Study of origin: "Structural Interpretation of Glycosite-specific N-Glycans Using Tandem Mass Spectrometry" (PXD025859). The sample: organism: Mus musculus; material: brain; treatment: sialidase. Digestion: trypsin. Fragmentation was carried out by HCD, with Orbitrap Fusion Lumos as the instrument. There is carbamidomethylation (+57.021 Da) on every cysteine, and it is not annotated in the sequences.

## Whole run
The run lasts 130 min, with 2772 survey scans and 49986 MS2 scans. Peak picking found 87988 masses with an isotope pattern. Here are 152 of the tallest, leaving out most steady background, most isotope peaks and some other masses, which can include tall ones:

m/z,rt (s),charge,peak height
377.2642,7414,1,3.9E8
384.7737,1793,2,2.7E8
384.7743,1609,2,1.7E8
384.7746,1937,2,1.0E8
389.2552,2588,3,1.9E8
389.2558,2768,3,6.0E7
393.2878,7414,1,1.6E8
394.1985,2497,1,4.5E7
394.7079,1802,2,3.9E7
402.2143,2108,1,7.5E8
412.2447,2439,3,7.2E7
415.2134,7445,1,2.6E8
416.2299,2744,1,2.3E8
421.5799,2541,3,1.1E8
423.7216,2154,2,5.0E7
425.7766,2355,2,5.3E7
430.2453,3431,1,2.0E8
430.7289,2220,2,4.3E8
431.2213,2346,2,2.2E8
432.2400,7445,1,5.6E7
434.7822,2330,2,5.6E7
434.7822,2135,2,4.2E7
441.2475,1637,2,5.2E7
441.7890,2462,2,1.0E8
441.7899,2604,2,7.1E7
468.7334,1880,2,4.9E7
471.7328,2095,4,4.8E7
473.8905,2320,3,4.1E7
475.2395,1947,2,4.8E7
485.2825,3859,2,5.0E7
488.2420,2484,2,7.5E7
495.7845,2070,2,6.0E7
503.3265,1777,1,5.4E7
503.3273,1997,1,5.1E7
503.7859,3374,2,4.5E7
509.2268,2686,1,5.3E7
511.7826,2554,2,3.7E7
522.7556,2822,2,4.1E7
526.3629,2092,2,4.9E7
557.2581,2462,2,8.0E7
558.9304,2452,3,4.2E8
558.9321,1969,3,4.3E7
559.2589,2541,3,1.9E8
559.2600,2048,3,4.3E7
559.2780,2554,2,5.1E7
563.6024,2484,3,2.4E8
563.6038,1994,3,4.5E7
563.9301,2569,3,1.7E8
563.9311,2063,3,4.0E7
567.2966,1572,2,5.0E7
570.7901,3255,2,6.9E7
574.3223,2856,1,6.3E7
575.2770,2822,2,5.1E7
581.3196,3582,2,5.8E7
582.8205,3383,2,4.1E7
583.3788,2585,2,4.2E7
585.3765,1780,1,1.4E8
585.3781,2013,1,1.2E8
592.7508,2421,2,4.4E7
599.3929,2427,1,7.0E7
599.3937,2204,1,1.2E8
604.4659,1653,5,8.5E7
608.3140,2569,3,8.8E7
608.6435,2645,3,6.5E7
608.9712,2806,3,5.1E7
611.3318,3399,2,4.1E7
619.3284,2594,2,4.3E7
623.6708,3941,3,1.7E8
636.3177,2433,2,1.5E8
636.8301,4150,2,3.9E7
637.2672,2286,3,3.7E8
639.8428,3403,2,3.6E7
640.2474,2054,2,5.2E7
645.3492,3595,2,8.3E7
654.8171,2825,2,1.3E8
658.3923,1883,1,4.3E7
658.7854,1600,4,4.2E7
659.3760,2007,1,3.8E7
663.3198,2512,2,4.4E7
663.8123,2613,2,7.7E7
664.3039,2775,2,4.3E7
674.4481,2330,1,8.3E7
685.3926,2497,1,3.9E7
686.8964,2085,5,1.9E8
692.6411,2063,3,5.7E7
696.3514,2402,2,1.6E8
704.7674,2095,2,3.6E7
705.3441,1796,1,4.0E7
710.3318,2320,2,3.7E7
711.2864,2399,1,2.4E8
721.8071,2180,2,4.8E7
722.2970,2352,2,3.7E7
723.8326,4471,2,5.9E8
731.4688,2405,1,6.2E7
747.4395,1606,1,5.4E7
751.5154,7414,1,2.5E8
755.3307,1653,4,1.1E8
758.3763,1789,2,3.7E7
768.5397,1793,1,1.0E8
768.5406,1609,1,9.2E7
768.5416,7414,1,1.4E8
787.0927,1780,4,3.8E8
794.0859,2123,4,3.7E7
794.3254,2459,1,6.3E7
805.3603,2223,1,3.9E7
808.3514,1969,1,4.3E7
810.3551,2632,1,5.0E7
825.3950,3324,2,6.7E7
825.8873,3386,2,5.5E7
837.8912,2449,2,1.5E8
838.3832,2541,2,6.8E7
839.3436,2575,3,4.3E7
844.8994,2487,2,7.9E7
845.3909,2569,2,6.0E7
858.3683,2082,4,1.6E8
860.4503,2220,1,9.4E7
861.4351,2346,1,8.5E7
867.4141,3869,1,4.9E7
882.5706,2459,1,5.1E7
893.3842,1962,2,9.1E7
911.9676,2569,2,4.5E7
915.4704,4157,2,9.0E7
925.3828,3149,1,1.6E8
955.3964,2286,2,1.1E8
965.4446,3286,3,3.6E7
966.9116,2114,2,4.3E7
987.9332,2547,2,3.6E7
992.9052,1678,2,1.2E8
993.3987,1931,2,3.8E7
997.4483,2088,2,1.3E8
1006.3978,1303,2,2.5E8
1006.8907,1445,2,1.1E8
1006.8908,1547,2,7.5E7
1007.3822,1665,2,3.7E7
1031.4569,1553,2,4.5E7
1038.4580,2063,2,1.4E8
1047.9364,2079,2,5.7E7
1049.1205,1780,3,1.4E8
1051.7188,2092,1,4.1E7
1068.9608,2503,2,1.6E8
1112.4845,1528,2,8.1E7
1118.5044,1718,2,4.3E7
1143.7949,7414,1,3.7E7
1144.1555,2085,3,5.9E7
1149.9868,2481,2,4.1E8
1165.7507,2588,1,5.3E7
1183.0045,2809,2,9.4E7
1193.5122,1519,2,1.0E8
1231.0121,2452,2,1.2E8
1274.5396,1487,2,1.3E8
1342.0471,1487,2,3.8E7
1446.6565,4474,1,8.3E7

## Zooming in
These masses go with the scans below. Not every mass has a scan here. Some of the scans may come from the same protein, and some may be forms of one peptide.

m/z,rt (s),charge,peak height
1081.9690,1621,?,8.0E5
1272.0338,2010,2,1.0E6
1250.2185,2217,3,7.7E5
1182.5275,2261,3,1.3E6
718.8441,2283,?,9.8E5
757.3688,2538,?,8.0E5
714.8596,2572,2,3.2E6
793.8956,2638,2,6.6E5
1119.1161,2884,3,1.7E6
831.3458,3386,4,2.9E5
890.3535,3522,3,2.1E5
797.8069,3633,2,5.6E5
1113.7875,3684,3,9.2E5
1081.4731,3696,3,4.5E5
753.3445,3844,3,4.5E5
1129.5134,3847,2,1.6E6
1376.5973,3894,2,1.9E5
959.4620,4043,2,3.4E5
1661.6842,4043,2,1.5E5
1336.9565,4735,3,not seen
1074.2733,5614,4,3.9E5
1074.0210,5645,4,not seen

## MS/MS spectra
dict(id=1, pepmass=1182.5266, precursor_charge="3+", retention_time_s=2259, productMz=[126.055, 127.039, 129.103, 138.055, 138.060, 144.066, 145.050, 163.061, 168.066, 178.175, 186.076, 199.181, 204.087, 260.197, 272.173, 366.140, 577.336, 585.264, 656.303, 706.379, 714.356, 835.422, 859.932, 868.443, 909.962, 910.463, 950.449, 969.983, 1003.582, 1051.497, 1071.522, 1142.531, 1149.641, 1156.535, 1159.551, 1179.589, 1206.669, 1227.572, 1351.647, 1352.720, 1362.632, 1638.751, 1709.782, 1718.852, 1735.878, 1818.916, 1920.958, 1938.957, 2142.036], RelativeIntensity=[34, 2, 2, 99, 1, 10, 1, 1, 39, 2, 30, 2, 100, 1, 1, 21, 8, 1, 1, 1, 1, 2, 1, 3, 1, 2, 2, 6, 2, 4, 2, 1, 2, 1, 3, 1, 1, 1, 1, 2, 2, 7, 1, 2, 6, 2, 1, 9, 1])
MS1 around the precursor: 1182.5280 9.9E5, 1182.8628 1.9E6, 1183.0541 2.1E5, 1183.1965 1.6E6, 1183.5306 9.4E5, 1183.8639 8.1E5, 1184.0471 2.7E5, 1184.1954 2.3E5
Fragment matches: 260.20 -> y2 +IK; 577.34 -> y5 +PGY; 706.38 -> y6 +E; 835.42 -> y7 +E; 950.45 -> y8 +D; 1051.50 -> y9 +T; 1179.59 -> y10 +K; 1159.55 -> b10; 129.10 -> y1-H2O; 1142.53 -> b10-NH3; 199.18 -> a2; 138.06 -> HexNAc fragment oxonium; 144.07 -> HexNAc fragment oxonium; 168.07 -> HexNAc-2H2O oxonium; 186.08 -> HexNAc-H2O oxonium; 204.09 -> HexNAc oxonium; 366.14 -> HexHexNAc oxonium; 868.44 -> Y0++; 969.98 -> Y1++; 1071.52 -> Y2++; 1735.88 -> Y0; 1938.96 -> Y1; 2142.04 -> Y2
Peptide call: IISENKTDEEPGYIK, glycosylated (about 1810 Da of glycan, composition uncertain)
Match confidence: fairly high, 90%
From: Glutamate receptor ionotropic, NMDA 2B (Grin2b, Q01097)

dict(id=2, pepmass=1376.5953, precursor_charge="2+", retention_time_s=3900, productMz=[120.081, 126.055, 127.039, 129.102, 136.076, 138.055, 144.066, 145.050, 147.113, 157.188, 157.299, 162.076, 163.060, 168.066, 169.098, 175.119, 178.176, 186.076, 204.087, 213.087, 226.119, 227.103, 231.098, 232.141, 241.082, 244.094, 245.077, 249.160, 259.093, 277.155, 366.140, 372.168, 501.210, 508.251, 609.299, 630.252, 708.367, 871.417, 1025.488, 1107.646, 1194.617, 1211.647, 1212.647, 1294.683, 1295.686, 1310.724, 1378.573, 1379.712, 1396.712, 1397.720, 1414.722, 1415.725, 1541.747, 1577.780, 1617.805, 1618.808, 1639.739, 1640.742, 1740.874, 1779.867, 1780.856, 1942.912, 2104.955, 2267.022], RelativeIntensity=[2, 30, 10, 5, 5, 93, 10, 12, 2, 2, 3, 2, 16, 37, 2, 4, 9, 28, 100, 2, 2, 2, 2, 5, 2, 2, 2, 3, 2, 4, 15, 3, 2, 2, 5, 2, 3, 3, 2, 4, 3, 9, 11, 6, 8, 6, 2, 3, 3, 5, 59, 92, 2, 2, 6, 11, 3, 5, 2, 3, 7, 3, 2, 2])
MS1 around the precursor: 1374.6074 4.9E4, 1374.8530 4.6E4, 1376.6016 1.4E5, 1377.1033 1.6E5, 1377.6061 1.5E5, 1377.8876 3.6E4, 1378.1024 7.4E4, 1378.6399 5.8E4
Fragment matches: 175.12 -> y1 +R; 232.14 -> y2 +G; 508.25 -> y4 +FE; 609.30 -> y5 +T; 708.37 -> y6 +V; 277.16 -> b2 +YL; 249.16 -> a2; 138.06 -> HexNAc fragment oxonium; 144.07 -> HexNAc fragment oxonium; 168.07 -> HexNAc-2H2O oxonium; 186.08 -> HexNAc-H2O oxonium; 204.09 -> HexNAc oxonium; 366.14 -> HexHexNAc oxonium; 1211.65 -> Y0; 1414.72 -> Y1; 1617.81 -> Y2; 1779.87 -> Y3; 120.08 -> immonium F; 136.08 -> immonium Y; 1212.65 -> Y0 iso1; 1415.73 -> Y1 iso1
Peptide call: YLIN(+1540.53)VTFEGR
Match confidence: fairly high, 90%
From: Glutamate receptor ionotropic, NMDA 2B (Grin2b, Q01097)

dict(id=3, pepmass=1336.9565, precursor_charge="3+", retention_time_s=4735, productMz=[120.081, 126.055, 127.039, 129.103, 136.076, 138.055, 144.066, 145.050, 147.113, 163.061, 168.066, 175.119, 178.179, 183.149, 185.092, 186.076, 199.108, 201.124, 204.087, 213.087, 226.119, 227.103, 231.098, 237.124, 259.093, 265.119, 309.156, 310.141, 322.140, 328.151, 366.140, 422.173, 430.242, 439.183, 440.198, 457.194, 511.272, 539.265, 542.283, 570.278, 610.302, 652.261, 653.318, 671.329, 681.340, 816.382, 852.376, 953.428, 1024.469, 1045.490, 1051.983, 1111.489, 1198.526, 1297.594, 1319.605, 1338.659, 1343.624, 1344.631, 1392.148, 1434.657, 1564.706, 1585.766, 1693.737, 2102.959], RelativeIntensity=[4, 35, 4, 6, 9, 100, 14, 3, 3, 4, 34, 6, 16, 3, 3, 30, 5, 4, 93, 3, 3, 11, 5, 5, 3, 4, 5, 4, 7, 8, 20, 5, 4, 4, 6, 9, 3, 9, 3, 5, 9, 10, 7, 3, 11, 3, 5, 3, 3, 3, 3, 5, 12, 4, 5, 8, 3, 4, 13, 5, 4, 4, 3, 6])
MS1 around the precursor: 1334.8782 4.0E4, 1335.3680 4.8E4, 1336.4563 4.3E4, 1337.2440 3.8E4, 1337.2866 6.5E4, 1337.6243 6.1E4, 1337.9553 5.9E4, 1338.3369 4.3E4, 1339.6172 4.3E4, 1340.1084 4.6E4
Fragment matches: 147.11 -> y1 +K; 422.17 -> y3 +CD; 652.26 -> y5 +TE; 852.38 -> y7 +SI; 953.43 -> y8 +T; 1024.47 -> y9 +A; 1111.49 -> y10 +S; 1198.53 -> y11 +S; 1297.59 -> y12 +V; 1434.66 -> y13 +H; 2102.96 -> y19; 1051.98 -> y19++; 1343.62 -> y25++; 1392.15 -> y26++ +P; 265.12 -> b2 +TY; 322.14 -> b3 +G; 129.10 -> y1-H2O; 1045.49 -> b10-H2O; 237.12 -> a2; 136.08 -> immonium Y
Peptide call: TYGAPETELTYPPNMVAAPLAEEEHVSSATSITECDK
Match confidence: fairly high, 90%
From: Microtubule-associated protein 1A (Map1a, Q9QYR6)

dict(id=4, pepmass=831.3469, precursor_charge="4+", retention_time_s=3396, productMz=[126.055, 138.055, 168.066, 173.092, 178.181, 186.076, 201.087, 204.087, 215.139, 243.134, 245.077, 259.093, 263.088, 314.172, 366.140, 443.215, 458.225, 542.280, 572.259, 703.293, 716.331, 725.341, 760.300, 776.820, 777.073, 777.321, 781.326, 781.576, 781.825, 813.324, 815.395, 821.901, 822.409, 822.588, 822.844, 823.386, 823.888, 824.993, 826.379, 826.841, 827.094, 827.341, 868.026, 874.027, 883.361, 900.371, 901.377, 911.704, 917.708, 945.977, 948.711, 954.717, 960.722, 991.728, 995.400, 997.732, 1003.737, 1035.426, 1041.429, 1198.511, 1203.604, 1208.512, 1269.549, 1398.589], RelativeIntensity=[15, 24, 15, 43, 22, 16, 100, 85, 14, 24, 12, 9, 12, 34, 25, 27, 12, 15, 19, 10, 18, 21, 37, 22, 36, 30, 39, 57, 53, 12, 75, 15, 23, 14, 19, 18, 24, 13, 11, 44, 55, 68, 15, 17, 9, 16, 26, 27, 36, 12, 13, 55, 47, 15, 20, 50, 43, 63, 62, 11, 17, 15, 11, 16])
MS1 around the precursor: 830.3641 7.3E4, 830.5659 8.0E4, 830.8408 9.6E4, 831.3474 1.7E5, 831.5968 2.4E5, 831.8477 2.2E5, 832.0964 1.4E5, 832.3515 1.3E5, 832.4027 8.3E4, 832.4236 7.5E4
Fragment matches: no assignments
Peptide call: unassigned

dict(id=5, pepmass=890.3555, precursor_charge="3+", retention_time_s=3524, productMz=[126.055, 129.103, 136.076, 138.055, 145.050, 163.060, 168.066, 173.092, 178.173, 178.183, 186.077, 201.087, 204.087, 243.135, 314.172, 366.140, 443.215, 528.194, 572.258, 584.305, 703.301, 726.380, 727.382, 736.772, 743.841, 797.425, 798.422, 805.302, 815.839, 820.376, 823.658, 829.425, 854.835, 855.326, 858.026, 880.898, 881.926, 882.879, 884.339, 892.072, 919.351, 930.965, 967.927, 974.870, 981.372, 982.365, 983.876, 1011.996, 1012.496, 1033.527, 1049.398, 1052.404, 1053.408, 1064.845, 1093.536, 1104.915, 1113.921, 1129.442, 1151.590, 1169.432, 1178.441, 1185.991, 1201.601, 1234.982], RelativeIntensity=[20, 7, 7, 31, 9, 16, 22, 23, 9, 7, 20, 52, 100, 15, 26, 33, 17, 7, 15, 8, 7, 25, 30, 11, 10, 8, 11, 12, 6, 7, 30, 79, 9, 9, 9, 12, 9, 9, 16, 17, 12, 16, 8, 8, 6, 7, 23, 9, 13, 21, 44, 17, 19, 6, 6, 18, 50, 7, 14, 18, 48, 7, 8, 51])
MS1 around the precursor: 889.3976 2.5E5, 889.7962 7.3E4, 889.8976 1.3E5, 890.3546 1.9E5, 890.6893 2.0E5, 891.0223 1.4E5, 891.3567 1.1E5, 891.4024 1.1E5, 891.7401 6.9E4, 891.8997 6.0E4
Fragment matches: 736.77 -> y12++; 805.30 -> y13++ +H; 854.84 -> y14++ +V; 919.35 -> y15++ +E; 983.88 -> y16++ +E; 1049.40 -> y17++ +M; 1113.92 -> y18++ +E; 1178.44 -> y19++ +E; 1234.98 -> y20++ +L; 823.66 -> y20+++; 201.09 -> b2 +AE; 314.17 -> b3 +L; 443.22 -> b4 +E; 572.26 -> b5 +E; 703.30 -> b6 +M; 974.87 -> y16-H2O++; 1104.92 -> y18-H2O++; 1129.44 -> y19-H3PO4++; 1169.43 -> y19-H2O++; 1185.99 -> y20-H3PO4++; 173.09 -> a2
Peptide call: AELEEMEEVHPSDEEEEET(+79.97)KAE
Match confidence: low, 45%
Next best: AELEEMEEVHPS(+79.97)DEEEEETKAE - low, 45%
From: Microtubule-associated protein 1A (Map1a, Q9QYR6)

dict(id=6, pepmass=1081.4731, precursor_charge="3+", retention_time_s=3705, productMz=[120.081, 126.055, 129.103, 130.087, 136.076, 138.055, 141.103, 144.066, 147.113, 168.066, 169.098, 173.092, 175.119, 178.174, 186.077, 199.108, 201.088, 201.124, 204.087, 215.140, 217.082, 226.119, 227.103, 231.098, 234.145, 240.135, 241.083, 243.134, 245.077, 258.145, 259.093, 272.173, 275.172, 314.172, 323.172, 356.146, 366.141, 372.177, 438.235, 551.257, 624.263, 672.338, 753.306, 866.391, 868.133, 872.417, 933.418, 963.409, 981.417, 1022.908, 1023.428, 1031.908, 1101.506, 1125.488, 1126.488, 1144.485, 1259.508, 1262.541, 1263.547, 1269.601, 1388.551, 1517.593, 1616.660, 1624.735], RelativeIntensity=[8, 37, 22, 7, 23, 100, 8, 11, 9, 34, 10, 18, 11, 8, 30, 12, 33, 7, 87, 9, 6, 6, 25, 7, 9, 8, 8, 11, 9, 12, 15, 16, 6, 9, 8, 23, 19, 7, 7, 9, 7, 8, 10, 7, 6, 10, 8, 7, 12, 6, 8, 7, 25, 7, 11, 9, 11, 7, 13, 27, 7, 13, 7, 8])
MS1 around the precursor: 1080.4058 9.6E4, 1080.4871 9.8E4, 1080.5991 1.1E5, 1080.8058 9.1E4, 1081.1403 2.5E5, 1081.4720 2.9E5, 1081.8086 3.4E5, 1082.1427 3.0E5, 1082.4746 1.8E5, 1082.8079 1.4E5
Fragment matches: 147.11 -> y1 +K; 275.17 -> y2 +Q; 438.24 -> y3 +Y; 672.34 -> y5 +SF; 872.42 -> y7 +AE; 201.09 -> b2 +AE; 314.17 -> b3 +L; 129.10 -> y1-H2O; 130.09 -> y1-NH3; 258.15 -> y2-NH3; 173.09 -> a2; 120.08 -> immonium F; 136.08 -> immonium Y
Peptide call: AELEEMEEVHPSDEEEEETKAESFYQK
Match confidence: fairly high, 90%
From: Microtubule-associated protein 1A (Map1a, Q9QYR6)
Likely also present: ELDEHELDYDEEVPEEPAPAAQEEEAEK (3+), giving 243.13 -> b2; 624.26 -> b5; 753.31 -> b6; 866.39 -> b7; 933.42 -> y8; 981.42 -> b8; 1101.51 -> y10; 1144.49 -> b9; 1259.51 -> b10; 1269.60 -> y12; 1388.55 -> b11; 1517.59 -> b12; 1616.66 -> b13; 1624.74 -> y15

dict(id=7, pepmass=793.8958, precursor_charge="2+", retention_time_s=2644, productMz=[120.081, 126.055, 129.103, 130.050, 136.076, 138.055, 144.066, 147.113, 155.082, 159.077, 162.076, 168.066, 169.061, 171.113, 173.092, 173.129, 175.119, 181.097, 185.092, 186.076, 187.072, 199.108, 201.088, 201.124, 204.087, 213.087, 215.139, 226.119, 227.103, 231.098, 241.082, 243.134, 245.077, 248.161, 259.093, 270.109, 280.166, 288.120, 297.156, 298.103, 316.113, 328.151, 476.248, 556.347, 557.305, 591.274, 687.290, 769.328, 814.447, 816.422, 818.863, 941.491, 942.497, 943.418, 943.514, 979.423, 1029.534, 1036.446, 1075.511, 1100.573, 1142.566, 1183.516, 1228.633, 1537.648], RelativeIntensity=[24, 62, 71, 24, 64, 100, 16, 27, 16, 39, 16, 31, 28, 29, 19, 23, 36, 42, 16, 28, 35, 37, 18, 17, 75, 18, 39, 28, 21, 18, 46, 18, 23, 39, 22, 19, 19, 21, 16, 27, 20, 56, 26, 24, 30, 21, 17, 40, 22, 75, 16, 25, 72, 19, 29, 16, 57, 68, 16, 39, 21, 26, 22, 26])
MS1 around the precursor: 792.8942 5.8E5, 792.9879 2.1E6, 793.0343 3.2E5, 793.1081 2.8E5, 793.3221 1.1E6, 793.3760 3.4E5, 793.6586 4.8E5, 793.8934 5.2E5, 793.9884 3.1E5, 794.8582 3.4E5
Fragment matches: 175.12 -> y1 +R; 557.31 -> y5; 814.45 -> y8 +GSL; 942.50 -> y10 +GA; 1029.53 -> y11 +S; 1100.57 -> y12 +A; 1228.63 -> y14 +GA; 159.08 -> b2 +TG; 288.12 -> b3 +E; 270.11 -> b3-H2O
Peptide call: TGEAGAASGAGSLPGEVR
Match confidence: high, 99%
From: Microtubule-associated protein 1A (Map1a, Q9QYR6)

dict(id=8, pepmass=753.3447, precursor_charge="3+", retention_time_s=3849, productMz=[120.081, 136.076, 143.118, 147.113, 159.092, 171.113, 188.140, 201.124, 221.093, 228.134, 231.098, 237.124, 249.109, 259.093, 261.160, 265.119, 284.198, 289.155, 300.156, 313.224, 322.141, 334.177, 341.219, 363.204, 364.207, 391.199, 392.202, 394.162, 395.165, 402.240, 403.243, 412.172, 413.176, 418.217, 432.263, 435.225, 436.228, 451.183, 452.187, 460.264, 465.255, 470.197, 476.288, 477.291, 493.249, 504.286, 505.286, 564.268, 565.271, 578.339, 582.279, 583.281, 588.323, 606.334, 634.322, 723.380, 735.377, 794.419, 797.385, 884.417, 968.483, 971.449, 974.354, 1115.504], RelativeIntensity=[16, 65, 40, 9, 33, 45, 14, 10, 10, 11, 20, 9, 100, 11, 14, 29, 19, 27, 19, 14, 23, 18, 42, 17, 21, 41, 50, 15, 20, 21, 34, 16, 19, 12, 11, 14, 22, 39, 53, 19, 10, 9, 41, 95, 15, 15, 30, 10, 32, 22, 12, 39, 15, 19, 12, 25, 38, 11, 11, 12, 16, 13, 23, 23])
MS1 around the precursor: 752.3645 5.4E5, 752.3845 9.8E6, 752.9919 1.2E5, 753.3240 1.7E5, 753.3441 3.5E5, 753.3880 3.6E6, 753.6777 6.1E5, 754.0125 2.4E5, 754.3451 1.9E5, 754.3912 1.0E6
Fragment matches: 147.11 -> y1 +K; 432.26 -> y3 +WV; 634.32 -> y5 +SD; 797.39 -> y6 +Y; 884.42 -> y7 +S; 971.45 -> y8 +S; 1115.50 -> y10 +GS; 171.11 -> b2 +VA; 300.16 -> b3 +E; 143.12 -> a2; 136.08 -> immonium Y; 159.09 -> immonium W
Peptide call: VAELEEEQSQGSSSYSDWVK
Match confidence: fairly high, 90%
From: Microtubule-associated protein 1A (Map1a, Q9QYR6)

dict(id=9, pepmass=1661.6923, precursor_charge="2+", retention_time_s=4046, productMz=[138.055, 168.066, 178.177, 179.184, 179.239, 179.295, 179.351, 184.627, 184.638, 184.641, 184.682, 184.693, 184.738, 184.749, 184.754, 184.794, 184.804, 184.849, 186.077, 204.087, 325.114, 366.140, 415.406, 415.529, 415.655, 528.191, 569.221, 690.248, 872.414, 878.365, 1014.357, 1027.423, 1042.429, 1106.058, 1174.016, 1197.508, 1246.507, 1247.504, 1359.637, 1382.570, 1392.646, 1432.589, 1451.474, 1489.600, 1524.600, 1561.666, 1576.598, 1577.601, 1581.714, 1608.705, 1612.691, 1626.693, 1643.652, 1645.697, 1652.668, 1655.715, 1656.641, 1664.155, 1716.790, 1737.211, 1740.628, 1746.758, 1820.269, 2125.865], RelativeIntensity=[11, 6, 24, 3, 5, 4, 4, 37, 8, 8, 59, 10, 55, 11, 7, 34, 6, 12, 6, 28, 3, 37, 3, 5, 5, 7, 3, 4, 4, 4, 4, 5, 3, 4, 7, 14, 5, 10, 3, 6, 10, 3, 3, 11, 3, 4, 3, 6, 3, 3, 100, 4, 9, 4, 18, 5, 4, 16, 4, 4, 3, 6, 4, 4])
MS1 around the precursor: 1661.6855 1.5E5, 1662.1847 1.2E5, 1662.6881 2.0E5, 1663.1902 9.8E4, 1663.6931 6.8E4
Fragment matches: 872.41 -> y7; 1359.64 -> y11; 1746.76 -> y14 +EEE; 2125.87 -> y17 +PS(+79.97)D; 1561.67 -> y25++; 1197.51 -> b10; 1576.60 -> b13 +PS(+79.97)D; 1524.60 -> b25++; 1042.43 -> b9-H2O; 1612.69 -> parent-H3PO4++; 1652.67 -> parent-H2O++
Peptide call: AELEEMEEVHPS(+79.97)DEEEEETKAESFYQK
Match confidence: low, 45%
From: Microtubule-associated protein 1A (Map1a, Q9QYR6), if the peptide is right

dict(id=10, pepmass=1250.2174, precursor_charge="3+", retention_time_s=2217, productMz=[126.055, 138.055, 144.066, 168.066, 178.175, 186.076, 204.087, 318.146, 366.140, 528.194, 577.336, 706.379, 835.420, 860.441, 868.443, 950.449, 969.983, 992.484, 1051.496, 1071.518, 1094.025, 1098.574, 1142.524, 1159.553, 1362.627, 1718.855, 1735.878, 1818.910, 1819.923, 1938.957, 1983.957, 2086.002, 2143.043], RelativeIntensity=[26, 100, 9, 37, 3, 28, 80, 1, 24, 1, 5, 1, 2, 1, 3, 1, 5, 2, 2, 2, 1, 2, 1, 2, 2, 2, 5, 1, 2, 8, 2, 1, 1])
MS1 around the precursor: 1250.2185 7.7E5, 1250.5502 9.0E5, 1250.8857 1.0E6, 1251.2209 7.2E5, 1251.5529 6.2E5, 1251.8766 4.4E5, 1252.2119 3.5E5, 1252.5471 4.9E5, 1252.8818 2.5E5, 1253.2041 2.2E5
Fragment matches: 577.34 -> y5; 706.38 -> y6 +E; 835.42 -> y7 +E; 950.45 -> y8 +D; 1051.50 -> y9 +T; 1159.55 -> b10; 1142.52 -> b10-NH3; 138.06 -> HexNAc fragment oxonium; 144.07 -> HexNAc fragment oxonium; 168.07 -> HexNAc-2H2O oxonium; 186.08 -> HexNAc-H2O oxonium; 204.09 -> HexNAc oxonium; 366.14 -> HexHexNAc oxonium; 528.19 -> Hex2HexNAc oxonium; 868.44 -> Y0++; 969.98 -> Y1++; 1071.52 -> Y2++; 1735.88 -> Y0; 1938.96 -> Y1; 318.15 -> internal-PGY
Peptide call: IISENKTDEEPGYIK with an N-glycan of about 2013 Da, composition not settled
Match confidence: fairly high, 90%
From: Glutamate receptor ionotropic, NMDA 2B (Grin2b, Q01097)

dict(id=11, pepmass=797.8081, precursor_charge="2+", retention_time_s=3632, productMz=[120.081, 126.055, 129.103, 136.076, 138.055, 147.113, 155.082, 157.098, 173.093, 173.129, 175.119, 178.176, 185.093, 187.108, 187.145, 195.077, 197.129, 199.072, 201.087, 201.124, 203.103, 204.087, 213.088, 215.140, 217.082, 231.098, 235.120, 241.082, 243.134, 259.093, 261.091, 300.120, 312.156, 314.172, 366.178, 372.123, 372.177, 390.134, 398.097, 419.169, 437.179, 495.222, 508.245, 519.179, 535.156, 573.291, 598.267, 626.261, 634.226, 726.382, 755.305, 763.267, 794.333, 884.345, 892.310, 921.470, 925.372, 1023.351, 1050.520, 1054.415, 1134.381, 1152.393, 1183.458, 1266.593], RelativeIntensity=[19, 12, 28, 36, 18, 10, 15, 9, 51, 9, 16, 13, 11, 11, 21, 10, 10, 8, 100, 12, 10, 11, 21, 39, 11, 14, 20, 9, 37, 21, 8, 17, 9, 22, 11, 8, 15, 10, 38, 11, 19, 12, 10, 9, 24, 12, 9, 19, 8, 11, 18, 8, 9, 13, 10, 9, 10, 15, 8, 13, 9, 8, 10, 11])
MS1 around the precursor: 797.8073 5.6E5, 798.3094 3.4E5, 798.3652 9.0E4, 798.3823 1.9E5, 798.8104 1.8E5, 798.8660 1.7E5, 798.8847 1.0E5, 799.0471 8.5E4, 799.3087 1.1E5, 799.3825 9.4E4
Fragment matches: 398.10 -> y3 +PS(+79.97)D; 535.16 -> y4 +H; 634.23 -> y5 +V; 763.27 -> y6 +E; 892.31 -> y7 +E; 1023.35 -> y8 +M; 1152.39 -> y9 +E; 201.09 -> b2 +AE; 314.17 -> b3 +L; 300.12 -> y3-H3PO4; 437.18 -> y4-H3PO4; 794.33 -> y7-H3PO4; 925.37 -> y8-H3PO4; 1054.42 -> y9-H3PO4; 1134.38 -> y9-H2O; 1183.46 -> y10-H3PO4; 173.09 -> a2; 366.18 -> internal-EVH; 372.12 -> internal-EEM-H2O; 372.18 -> internal-ELE; 390.13 -> internal-EEM; 495.22 -> internal-EEVH; 519.18 -> internal-EEME
Peptide call: AELEEMEEVHPS(+79.97)D
Match confidence: high, 99%
From: Microtubule-associated protein 1A (Map1a, Q9QYR6)

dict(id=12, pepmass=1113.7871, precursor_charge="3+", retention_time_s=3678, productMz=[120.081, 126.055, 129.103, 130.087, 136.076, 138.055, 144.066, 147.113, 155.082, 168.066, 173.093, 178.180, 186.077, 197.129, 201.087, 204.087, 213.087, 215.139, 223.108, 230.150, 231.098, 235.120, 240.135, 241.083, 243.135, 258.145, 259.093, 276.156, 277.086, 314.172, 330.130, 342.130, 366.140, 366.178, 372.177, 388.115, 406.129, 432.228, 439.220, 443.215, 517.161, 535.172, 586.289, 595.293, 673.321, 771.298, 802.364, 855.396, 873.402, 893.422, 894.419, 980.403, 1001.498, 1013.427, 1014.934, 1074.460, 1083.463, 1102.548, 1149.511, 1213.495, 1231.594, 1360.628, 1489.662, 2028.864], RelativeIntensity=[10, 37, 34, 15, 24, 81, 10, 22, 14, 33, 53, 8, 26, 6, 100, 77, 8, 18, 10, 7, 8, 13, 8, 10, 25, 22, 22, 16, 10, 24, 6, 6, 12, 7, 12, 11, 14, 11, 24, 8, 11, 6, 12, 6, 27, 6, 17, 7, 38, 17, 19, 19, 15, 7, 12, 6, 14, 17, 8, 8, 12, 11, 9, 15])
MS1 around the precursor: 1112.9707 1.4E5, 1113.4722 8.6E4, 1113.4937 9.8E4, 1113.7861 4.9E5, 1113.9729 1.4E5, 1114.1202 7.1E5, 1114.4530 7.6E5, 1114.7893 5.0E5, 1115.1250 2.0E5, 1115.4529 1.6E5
Compared with scan 6, this peptide measures about 96.94 Da heavier. Recurring here: that scan's b2, b3 and y1.
Fragment matches: 147.11 -> y1 +K; 276.16 -> y2 +Q(+0.98); 439.22 -> y3 +Y; 586.29 -> y4 +F; 673.32 -> y5 +S; 802.36 -> y6 +E; 873.40 -> y7 +A; 1001.50 -> y8 +K; 201.09 -> b2 +AE; 314.17 -> b3 +L; 443.22 -> b4 +E; 129.10 -> y1-H2O; 130.09 -> y1-NH3; 258.15 -> y2-H2O; 855.40 -> y7-H2O; 2028.86 -> y17-H3PO4; 1014.93 -> y17-H3PO4++; 1083.46 -> y18-H3PO4++; 1149.51 -> b10-CH4SO; 173.09 -> a2; 366.18 -> internal-EVH; 372.18 -> internal-ELE; 388.12 -> internal-EEM(+15.99)-H2O; 406.13 -> internal-EEM(+15.99); 535.17 -> internal-EEM(+15.99)E; 120.08 -> immonium F; 136.08 -> immonium Y
Peptide call: AELEEM(+15.99)EEVHPSDEEEEET(+79.97)KAESFYQ(+0.98)K
Match confidence: medium, 80%
From: Microtubule-associated protein 1A (Map1a, Q9QYR6), if the peptide is right

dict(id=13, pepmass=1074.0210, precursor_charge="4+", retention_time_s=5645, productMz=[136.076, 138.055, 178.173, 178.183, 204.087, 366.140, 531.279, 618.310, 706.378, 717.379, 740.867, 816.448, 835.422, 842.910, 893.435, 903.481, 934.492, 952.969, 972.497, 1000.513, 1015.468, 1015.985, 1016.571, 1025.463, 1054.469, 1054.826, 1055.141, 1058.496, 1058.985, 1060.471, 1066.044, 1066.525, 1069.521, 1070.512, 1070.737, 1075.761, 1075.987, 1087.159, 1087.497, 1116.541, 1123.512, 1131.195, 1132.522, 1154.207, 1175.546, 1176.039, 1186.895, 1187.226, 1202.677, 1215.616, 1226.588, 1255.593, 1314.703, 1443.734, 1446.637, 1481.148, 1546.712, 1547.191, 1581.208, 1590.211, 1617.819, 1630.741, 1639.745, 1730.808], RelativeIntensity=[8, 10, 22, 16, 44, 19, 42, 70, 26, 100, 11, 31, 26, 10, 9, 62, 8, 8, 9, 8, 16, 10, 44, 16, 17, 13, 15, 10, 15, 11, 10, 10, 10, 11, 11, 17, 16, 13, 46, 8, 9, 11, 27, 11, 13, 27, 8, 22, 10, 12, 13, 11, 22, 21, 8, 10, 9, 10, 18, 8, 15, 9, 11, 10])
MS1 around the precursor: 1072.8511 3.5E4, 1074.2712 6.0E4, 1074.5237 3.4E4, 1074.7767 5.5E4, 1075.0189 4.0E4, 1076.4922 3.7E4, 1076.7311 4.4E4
Fragment matches: 531.28 -> y5; 618.31 -> y6 +S; 717.38 -> y7 +V; 816.45 -> y8 +V; 903.48 -> y9 +S; 1016.57 -> y10 +L; 1202.68 -> y12 +SV; 972.50 -> y19++; 740.87 -> b13++; 842.91 -> b15++ +GF; 893.44 -> b16++ +T; 1058.50 -> b19++ +DQS; 1175.55 -> b21++ +FS; 1123.51 -> b20-NH3++; 1481.15 -> b27-NH3++; 1581.21 -> b29-NH3++; 1630.74 -> b30-NH3++; 1730.81 -> b32-NH3++; 1069.52 -> parent-H2O++++; 1176.04 -> b21++ iso1
Peptide call: TQ(+0.98)EPAEPQKDELLGFTDQSFSPEDAESLSVLSVVSPDTAK
Match confidence: low, 60%
Next best: TQEPAEPQ(+0.98)KDELLGFTDQSFSPEDAESLSVLSVVSPDTAK - very low, 25%
From: Microtubule-associated protein 1A (Map1a, Q9QYR6)

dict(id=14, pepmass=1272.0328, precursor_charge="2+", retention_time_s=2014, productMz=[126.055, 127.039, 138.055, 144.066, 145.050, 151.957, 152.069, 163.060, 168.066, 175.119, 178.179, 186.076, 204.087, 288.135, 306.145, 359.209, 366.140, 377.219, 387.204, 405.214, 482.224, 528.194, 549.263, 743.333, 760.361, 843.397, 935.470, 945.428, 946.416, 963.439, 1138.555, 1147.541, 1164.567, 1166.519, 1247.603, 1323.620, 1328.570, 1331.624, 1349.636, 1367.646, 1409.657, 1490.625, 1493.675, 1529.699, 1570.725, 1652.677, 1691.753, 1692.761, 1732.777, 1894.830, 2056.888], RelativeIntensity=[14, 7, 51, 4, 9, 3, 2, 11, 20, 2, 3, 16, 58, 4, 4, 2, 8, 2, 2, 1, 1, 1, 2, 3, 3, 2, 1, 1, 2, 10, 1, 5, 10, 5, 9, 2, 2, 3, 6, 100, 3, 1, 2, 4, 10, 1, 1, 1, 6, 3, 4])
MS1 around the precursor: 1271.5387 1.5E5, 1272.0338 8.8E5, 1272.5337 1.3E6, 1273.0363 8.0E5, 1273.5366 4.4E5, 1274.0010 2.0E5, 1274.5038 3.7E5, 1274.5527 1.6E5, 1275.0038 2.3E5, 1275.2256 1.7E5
Fragment matches: 175.12 -> y1 +R; 549.26 -> y5; 306.15 -> b3 +FGT; 405.21 -> b4 +V; 760.36 -> b8; 288.14 -> b3-H2O; 387.20 -> b4-H2O; 743.33 -> b8-NH3; 843.40 -> b9-H2O; 377.22 -> a4; 138.06 -> HexNAc fragment oxonium; 144.07 -> HexNAc fragment oxonium; 168.07 -> HexNAc-2H2O oxonium; 186.08 -> HexNAc-H2O oxonium; 204.09 -> HexNAc oxonium; 366.14 -> HexHexNAc oxonium; 528.19 -> Hex2HexNAc oxonium; 1164.57 -> Y0; 1367.65 -> Y1; 1570.73 -> Y2; 1732.78 -> Y3; 1894.83 -> Y4; 2056.89 -> Y5
Peptide call: FGTVPNGSTER with an N-glycan of about 1378 Da, composition not settled
Match confidence: fairly high, 90%
From: Glutamate receptor ionotropic, NMDA 2B (Grin2b, Q01097) (or a close relative)

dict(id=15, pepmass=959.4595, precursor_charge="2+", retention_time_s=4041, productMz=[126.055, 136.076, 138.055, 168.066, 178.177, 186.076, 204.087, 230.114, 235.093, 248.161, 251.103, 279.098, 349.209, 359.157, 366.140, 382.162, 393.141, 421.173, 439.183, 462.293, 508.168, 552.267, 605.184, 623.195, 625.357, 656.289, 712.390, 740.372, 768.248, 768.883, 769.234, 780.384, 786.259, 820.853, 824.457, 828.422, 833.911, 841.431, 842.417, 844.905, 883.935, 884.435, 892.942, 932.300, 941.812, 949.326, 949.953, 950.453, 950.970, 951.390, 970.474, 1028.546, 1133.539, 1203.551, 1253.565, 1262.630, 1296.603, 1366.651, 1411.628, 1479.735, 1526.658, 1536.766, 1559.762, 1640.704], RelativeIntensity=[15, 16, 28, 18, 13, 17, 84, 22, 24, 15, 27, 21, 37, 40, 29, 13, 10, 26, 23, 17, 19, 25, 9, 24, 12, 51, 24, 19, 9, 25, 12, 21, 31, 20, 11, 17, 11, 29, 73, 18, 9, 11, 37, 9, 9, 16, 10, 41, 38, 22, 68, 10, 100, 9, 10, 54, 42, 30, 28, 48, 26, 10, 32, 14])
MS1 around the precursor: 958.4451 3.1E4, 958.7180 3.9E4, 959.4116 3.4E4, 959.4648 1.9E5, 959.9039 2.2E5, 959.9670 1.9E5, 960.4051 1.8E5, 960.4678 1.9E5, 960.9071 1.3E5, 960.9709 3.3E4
Fragment matches: 235.09 -> y2 +TD; 382.16 -> y3 +F; 439.18 -> y4 +G; 552.27 -> y5 +L; 1262.63 -> y11; 1559.76 -> y14 +PAE; 780.38 -> y14++; 844.91 -> y15++ +E; 230.11 -> b2 +TQ; 359.16 -> b3 +E; 656.29 -> b6 +PAE; 1253.57 -> b11; 1366.65 -> b12 +L; 1479.74 -> b13 +L; 740.37 -> b13++; 1536.77 -> b14 +G; 768.88 -> b14++; 842.42 -> b15++ +F; 892.94 -> b16++ +T; 421.17 -> y4-H2O; 833.91 -> b15-NH3++; 883.94 -> b16-H2O++; 884.44 -> b16-NH3++; 950.45 -> parent-H2O++
Peptide call: TQEPAEPQKDELLGFTD
Match confidence: high, 99%
From: Microtubule-associated protein 1A (Map1a, Q9QYR6)

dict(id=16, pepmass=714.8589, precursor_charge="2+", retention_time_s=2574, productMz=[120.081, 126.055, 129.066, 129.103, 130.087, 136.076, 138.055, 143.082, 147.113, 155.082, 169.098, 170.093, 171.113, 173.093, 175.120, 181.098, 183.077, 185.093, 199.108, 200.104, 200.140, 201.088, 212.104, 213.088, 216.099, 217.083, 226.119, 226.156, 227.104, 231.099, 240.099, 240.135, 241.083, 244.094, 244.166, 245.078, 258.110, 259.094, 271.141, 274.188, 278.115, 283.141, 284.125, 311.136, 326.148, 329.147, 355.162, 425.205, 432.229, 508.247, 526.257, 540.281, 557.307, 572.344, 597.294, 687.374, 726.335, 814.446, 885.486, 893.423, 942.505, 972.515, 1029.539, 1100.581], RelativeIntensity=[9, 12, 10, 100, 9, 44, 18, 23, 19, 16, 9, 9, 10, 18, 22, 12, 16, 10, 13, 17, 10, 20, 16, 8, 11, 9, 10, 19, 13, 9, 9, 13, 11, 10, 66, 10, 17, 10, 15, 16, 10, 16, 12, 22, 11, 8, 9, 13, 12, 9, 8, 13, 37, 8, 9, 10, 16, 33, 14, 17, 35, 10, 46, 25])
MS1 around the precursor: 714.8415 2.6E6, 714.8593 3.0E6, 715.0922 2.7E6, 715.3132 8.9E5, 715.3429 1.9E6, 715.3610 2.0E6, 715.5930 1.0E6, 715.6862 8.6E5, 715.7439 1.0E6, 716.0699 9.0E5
Relative to scan 7, this peptide measures about 158.07 Da lighter. The peaks in common include scan 7's y1, y5, y8, y10, y11 and y12.
Fragment matches: 175.12 -> y1 +R; 274.19 -> y2 +V; 557.31 -> y5 +PGE; 814.45 -> y8 +GSL; 885.49 -> y9 +A; 942.51 -> y10 +G; 1029.54 -> y11 +S; 1100.58 -> y12 +A; 201.09 -> b2 +EA; 258.11 -> b3 +G; 329.15 -> b4 +A; 540.28 -> y5-NH3; 183.08 -> b2-H2O; 240.10 -> b3-H2O; 311.14 -> b4-H2O; 173.09 -> a2; 200.10 -> internal-AGA; 216.10 -> internal-ASG; 271.14 -> internal-AGAA; 284.13 -> internal-PGE
Peptide call: EAGAASGAGSLPGEVR
Match confidence: high, 99%
From: Microtubule-associated protein 1A (Map1a, Q9QYR6)

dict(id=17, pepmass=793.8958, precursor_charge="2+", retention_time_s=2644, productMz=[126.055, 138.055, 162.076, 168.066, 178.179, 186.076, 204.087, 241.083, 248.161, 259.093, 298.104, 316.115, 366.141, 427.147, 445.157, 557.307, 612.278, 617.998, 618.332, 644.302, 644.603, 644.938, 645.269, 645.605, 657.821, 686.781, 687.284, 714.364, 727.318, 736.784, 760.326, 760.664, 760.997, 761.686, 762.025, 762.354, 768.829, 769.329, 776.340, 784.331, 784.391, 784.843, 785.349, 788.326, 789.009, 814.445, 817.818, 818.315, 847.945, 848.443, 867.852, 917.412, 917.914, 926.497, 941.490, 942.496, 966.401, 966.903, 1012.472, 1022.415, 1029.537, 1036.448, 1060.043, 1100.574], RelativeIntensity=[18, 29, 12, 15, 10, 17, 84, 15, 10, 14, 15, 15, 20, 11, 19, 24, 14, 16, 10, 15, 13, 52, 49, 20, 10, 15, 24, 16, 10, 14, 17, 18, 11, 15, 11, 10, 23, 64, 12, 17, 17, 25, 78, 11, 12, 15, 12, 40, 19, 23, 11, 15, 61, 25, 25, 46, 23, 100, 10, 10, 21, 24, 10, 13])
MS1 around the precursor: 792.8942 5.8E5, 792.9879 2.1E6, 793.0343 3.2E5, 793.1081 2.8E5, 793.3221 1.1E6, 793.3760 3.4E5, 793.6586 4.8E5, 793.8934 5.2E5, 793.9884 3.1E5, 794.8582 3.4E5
Same precursor as scan 7 and at about the same time. The peaks in common include that scan's y5, y8, y10, y11 and y12.
Fragment matches: 557.31 -> y5; 814.45 -> y8 +GSL; 942.50 -> y10 +GA; 1029.54 -> y11 +S; 1100.57 -> y12 +A; 1012.47 -> b13-H2O
Peptide call: TGEAGAASGAGSLPGEVR
Match confidence: fairly high, 85%
From: Microtubule-associated protein 1A (Map1a, Q9QYR6)

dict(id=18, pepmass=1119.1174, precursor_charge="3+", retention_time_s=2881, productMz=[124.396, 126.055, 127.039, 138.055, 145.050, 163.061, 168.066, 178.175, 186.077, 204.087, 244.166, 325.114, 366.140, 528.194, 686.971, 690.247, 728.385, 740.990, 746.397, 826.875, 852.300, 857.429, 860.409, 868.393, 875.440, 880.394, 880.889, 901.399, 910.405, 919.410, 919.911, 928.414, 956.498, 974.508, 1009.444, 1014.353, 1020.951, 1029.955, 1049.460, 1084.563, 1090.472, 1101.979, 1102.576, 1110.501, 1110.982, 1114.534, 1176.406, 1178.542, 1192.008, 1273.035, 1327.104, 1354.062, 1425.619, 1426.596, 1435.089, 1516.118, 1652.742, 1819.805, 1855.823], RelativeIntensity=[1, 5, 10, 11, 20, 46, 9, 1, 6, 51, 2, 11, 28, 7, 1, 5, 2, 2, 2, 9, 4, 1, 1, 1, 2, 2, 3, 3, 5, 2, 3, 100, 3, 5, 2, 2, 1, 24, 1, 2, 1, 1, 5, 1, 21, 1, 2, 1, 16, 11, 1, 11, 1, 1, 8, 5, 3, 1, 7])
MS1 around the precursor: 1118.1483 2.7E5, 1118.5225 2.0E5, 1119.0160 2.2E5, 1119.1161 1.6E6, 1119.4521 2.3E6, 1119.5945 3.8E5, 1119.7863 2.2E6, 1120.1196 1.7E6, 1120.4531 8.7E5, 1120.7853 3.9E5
Fragment matches: 244.17 -> y2 +PK; 860.41 -> y7; 1425.62 -> y12; 138.06 -> HexNAc fragment oxonium; 168.07 -> HexNAc-2H2O oxonium; 186.08 -> HexNAc-H2O oxonium; 204.09 -> HexNAc oxonium; 366.14 -> HexHexNAc oxonium; 528.19 -> Hex2HexNAc oxonium; 686.97 -> Y2+++; 740.99 -> Y3+++; 826.88 -> Y0++; 928.41 -> Y1++; 1029.96 -> Y2++; 1110.98 -> Y3++; 1192.01 -> Y4++; 1273.04 -> Y5++; 1652.74 -> Y0; 1855.82 -> Y1
Peptide call: N(+1702.58)LSFSEDGYQMHPK
Match confidence: fairly high, 90%
From: Glutamate receptor ionotropic, NMDA 2B (Grin2b, Q01097)

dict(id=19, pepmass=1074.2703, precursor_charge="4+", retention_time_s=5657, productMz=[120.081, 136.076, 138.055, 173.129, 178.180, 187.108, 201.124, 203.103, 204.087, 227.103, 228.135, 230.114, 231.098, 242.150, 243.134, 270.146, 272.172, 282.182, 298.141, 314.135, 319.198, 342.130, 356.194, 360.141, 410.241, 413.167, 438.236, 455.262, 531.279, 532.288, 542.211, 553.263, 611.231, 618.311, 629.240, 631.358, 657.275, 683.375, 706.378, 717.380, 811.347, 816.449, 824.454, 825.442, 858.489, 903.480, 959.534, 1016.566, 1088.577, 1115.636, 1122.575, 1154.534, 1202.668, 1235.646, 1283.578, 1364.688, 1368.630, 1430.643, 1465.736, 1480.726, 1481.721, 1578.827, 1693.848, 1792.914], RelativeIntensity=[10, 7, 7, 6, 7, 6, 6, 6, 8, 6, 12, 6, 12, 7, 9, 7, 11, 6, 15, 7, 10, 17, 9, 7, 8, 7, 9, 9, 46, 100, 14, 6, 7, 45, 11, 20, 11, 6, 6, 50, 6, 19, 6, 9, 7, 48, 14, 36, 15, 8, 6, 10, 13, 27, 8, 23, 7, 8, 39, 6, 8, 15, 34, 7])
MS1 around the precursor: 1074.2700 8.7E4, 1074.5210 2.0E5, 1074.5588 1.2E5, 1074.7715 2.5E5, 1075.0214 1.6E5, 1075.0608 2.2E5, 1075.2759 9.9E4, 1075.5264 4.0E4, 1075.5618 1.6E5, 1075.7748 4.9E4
Fragment matches: 319.20 -> y3 +TAK; 531.28 -> y5 +PD; 618.31 -> y6 +S; 717.38 -> y7 +V; 816.45 -> y8 +V; 903.48 -> y9 +S; 1016.57 -> y10 +L; 1115.64 -> y11 +V; 1202.67 -> y12 +S; 231.10 -> b2 +TQ(+0.98); 360.14 -> b3 +E; 657.28 -> b6 +PAE; 1480.73 -> b13; 201.12 -> y2-NH3; 342.13 -> b3-H2O; 203.10 -> a2; 298.14 -> internal-EPA; 314.14 -> internal-SPE; 413.17 -> internal-PEDA; 542.21 -> internal-PEDAE; 629.24 -> internal-PEDAES; 120.08 -> immonium F; 1481.72 -> b13 iso1
Peptide call: TQ(+0.98)EPAEPQKDELLGFTDQSFSPEDAESLSVLSVVSPDTAK with an M+1 precursor
Match confidence: low, 50%
Next best: TQ(+0.98)EPAEPQ(+0.98)KDELLGFTDQSFSPEDAESLSVLSVVSPDTAK - very low, 30%; TQ(+0.98)EPAEPQKDELLGFTDQ(+0.98)SFSPEDAESLSVLSVVSPDTAK - very low, 10%
From: Microtubule-associated protein 1A (Map1a, Q9QYR6)

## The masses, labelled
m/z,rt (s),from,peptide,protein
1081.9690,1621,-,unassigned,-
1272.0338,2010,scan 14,"FGTVPNGSTER with an N-glycan of about 1378 Da, composition not settled",Grin2b (or a close relative)
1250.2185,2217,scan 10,IISENKTDEEPGYIK carrying about 2013 Da of N-glycan of unsettled composition,Grin2b
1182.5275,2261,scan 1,IISENKTDEEPGYIK plus an N-glycan near 1810 Da; its composition is open,Grin2b
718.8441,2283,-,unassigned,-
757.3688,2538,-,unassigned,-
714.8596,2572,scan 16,EAGAASGAGSLPGEVR,Map1a
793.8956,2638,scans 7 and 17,TGEAGAASGAGSLPGEVR,Map1a
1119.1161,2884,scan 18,N(+1702.58)LSFSEDGYQMHPK,Grin2b
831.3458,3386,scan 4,unassigned,-
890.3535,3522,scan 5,AELEEMEEVHPSDEEEEET(+79.97)KAE (site uncertain),Map1a
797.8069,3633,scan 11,AELEEMEEVHPS(+79.97)D,Map1a
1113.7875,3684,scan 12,AELEEM(+15.99)EEVHPSDEEEEET(+79.97)KAESFYQ(+0.98)K (uncertain),"Map1a, if the peptide is right"
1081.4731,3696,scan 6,AELEEMEEVHPSDEEEEETKAESFYQK,Map1a
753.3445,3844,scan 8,VAELEEEQSQGSSSYSDWVK,Map1a
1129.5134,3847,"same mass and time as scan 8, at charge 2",VAELEEEQSQGSSSYSDWVK,Map1a
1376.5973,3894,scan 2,YLIN(+1540.53)VTFEGR,Grin2b
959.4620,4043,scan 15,TQEPAEPQKDELLGFTD,Map1a
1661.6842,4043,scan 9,AELEEMEEVHPS(+79.97)DEEEEETKAESFYQK (only a guess),"Map1a, if the peptide is right"
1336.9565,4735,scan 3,TYGAPETELTYPPNMVAAPLAEEEHVSSATSITECDK,Map1a
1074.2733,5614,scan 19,TQ(+0.98)EPAEPQKDELLGFTDQSFSPEDAESLSVLSVVSPDTAK with an M+1 precursor (modification uncertain),Map1a
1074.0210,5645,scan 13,TQ(+0.98)EPAEPQKDELLGFTDQSFSPEDAESLSVLSVVSPDTAK (site uncertain),Map1a

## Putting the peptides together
- Scans 1, 2, 10, 14 and 18: 4 peptides of Glutamate receptor ionotropic, NMDA 2B (Grin2b, Q01097). These scans cover residues 338-361, 440-454 and 683-693 of its 1482 residues. 1 of the peptides could also come from a close relative.
- Scans 3, 5, 6, 7, 8, 11, 13, 15, 16, 17 and 19: 9 peptides of Microtubule-associated protein 1A (Map1a, Q9QYR6). These scans cover residues 106-125, 656-682, 800-836 and 1095-1152 of its 2776 residues. Scans 9 and 12 may belong here too.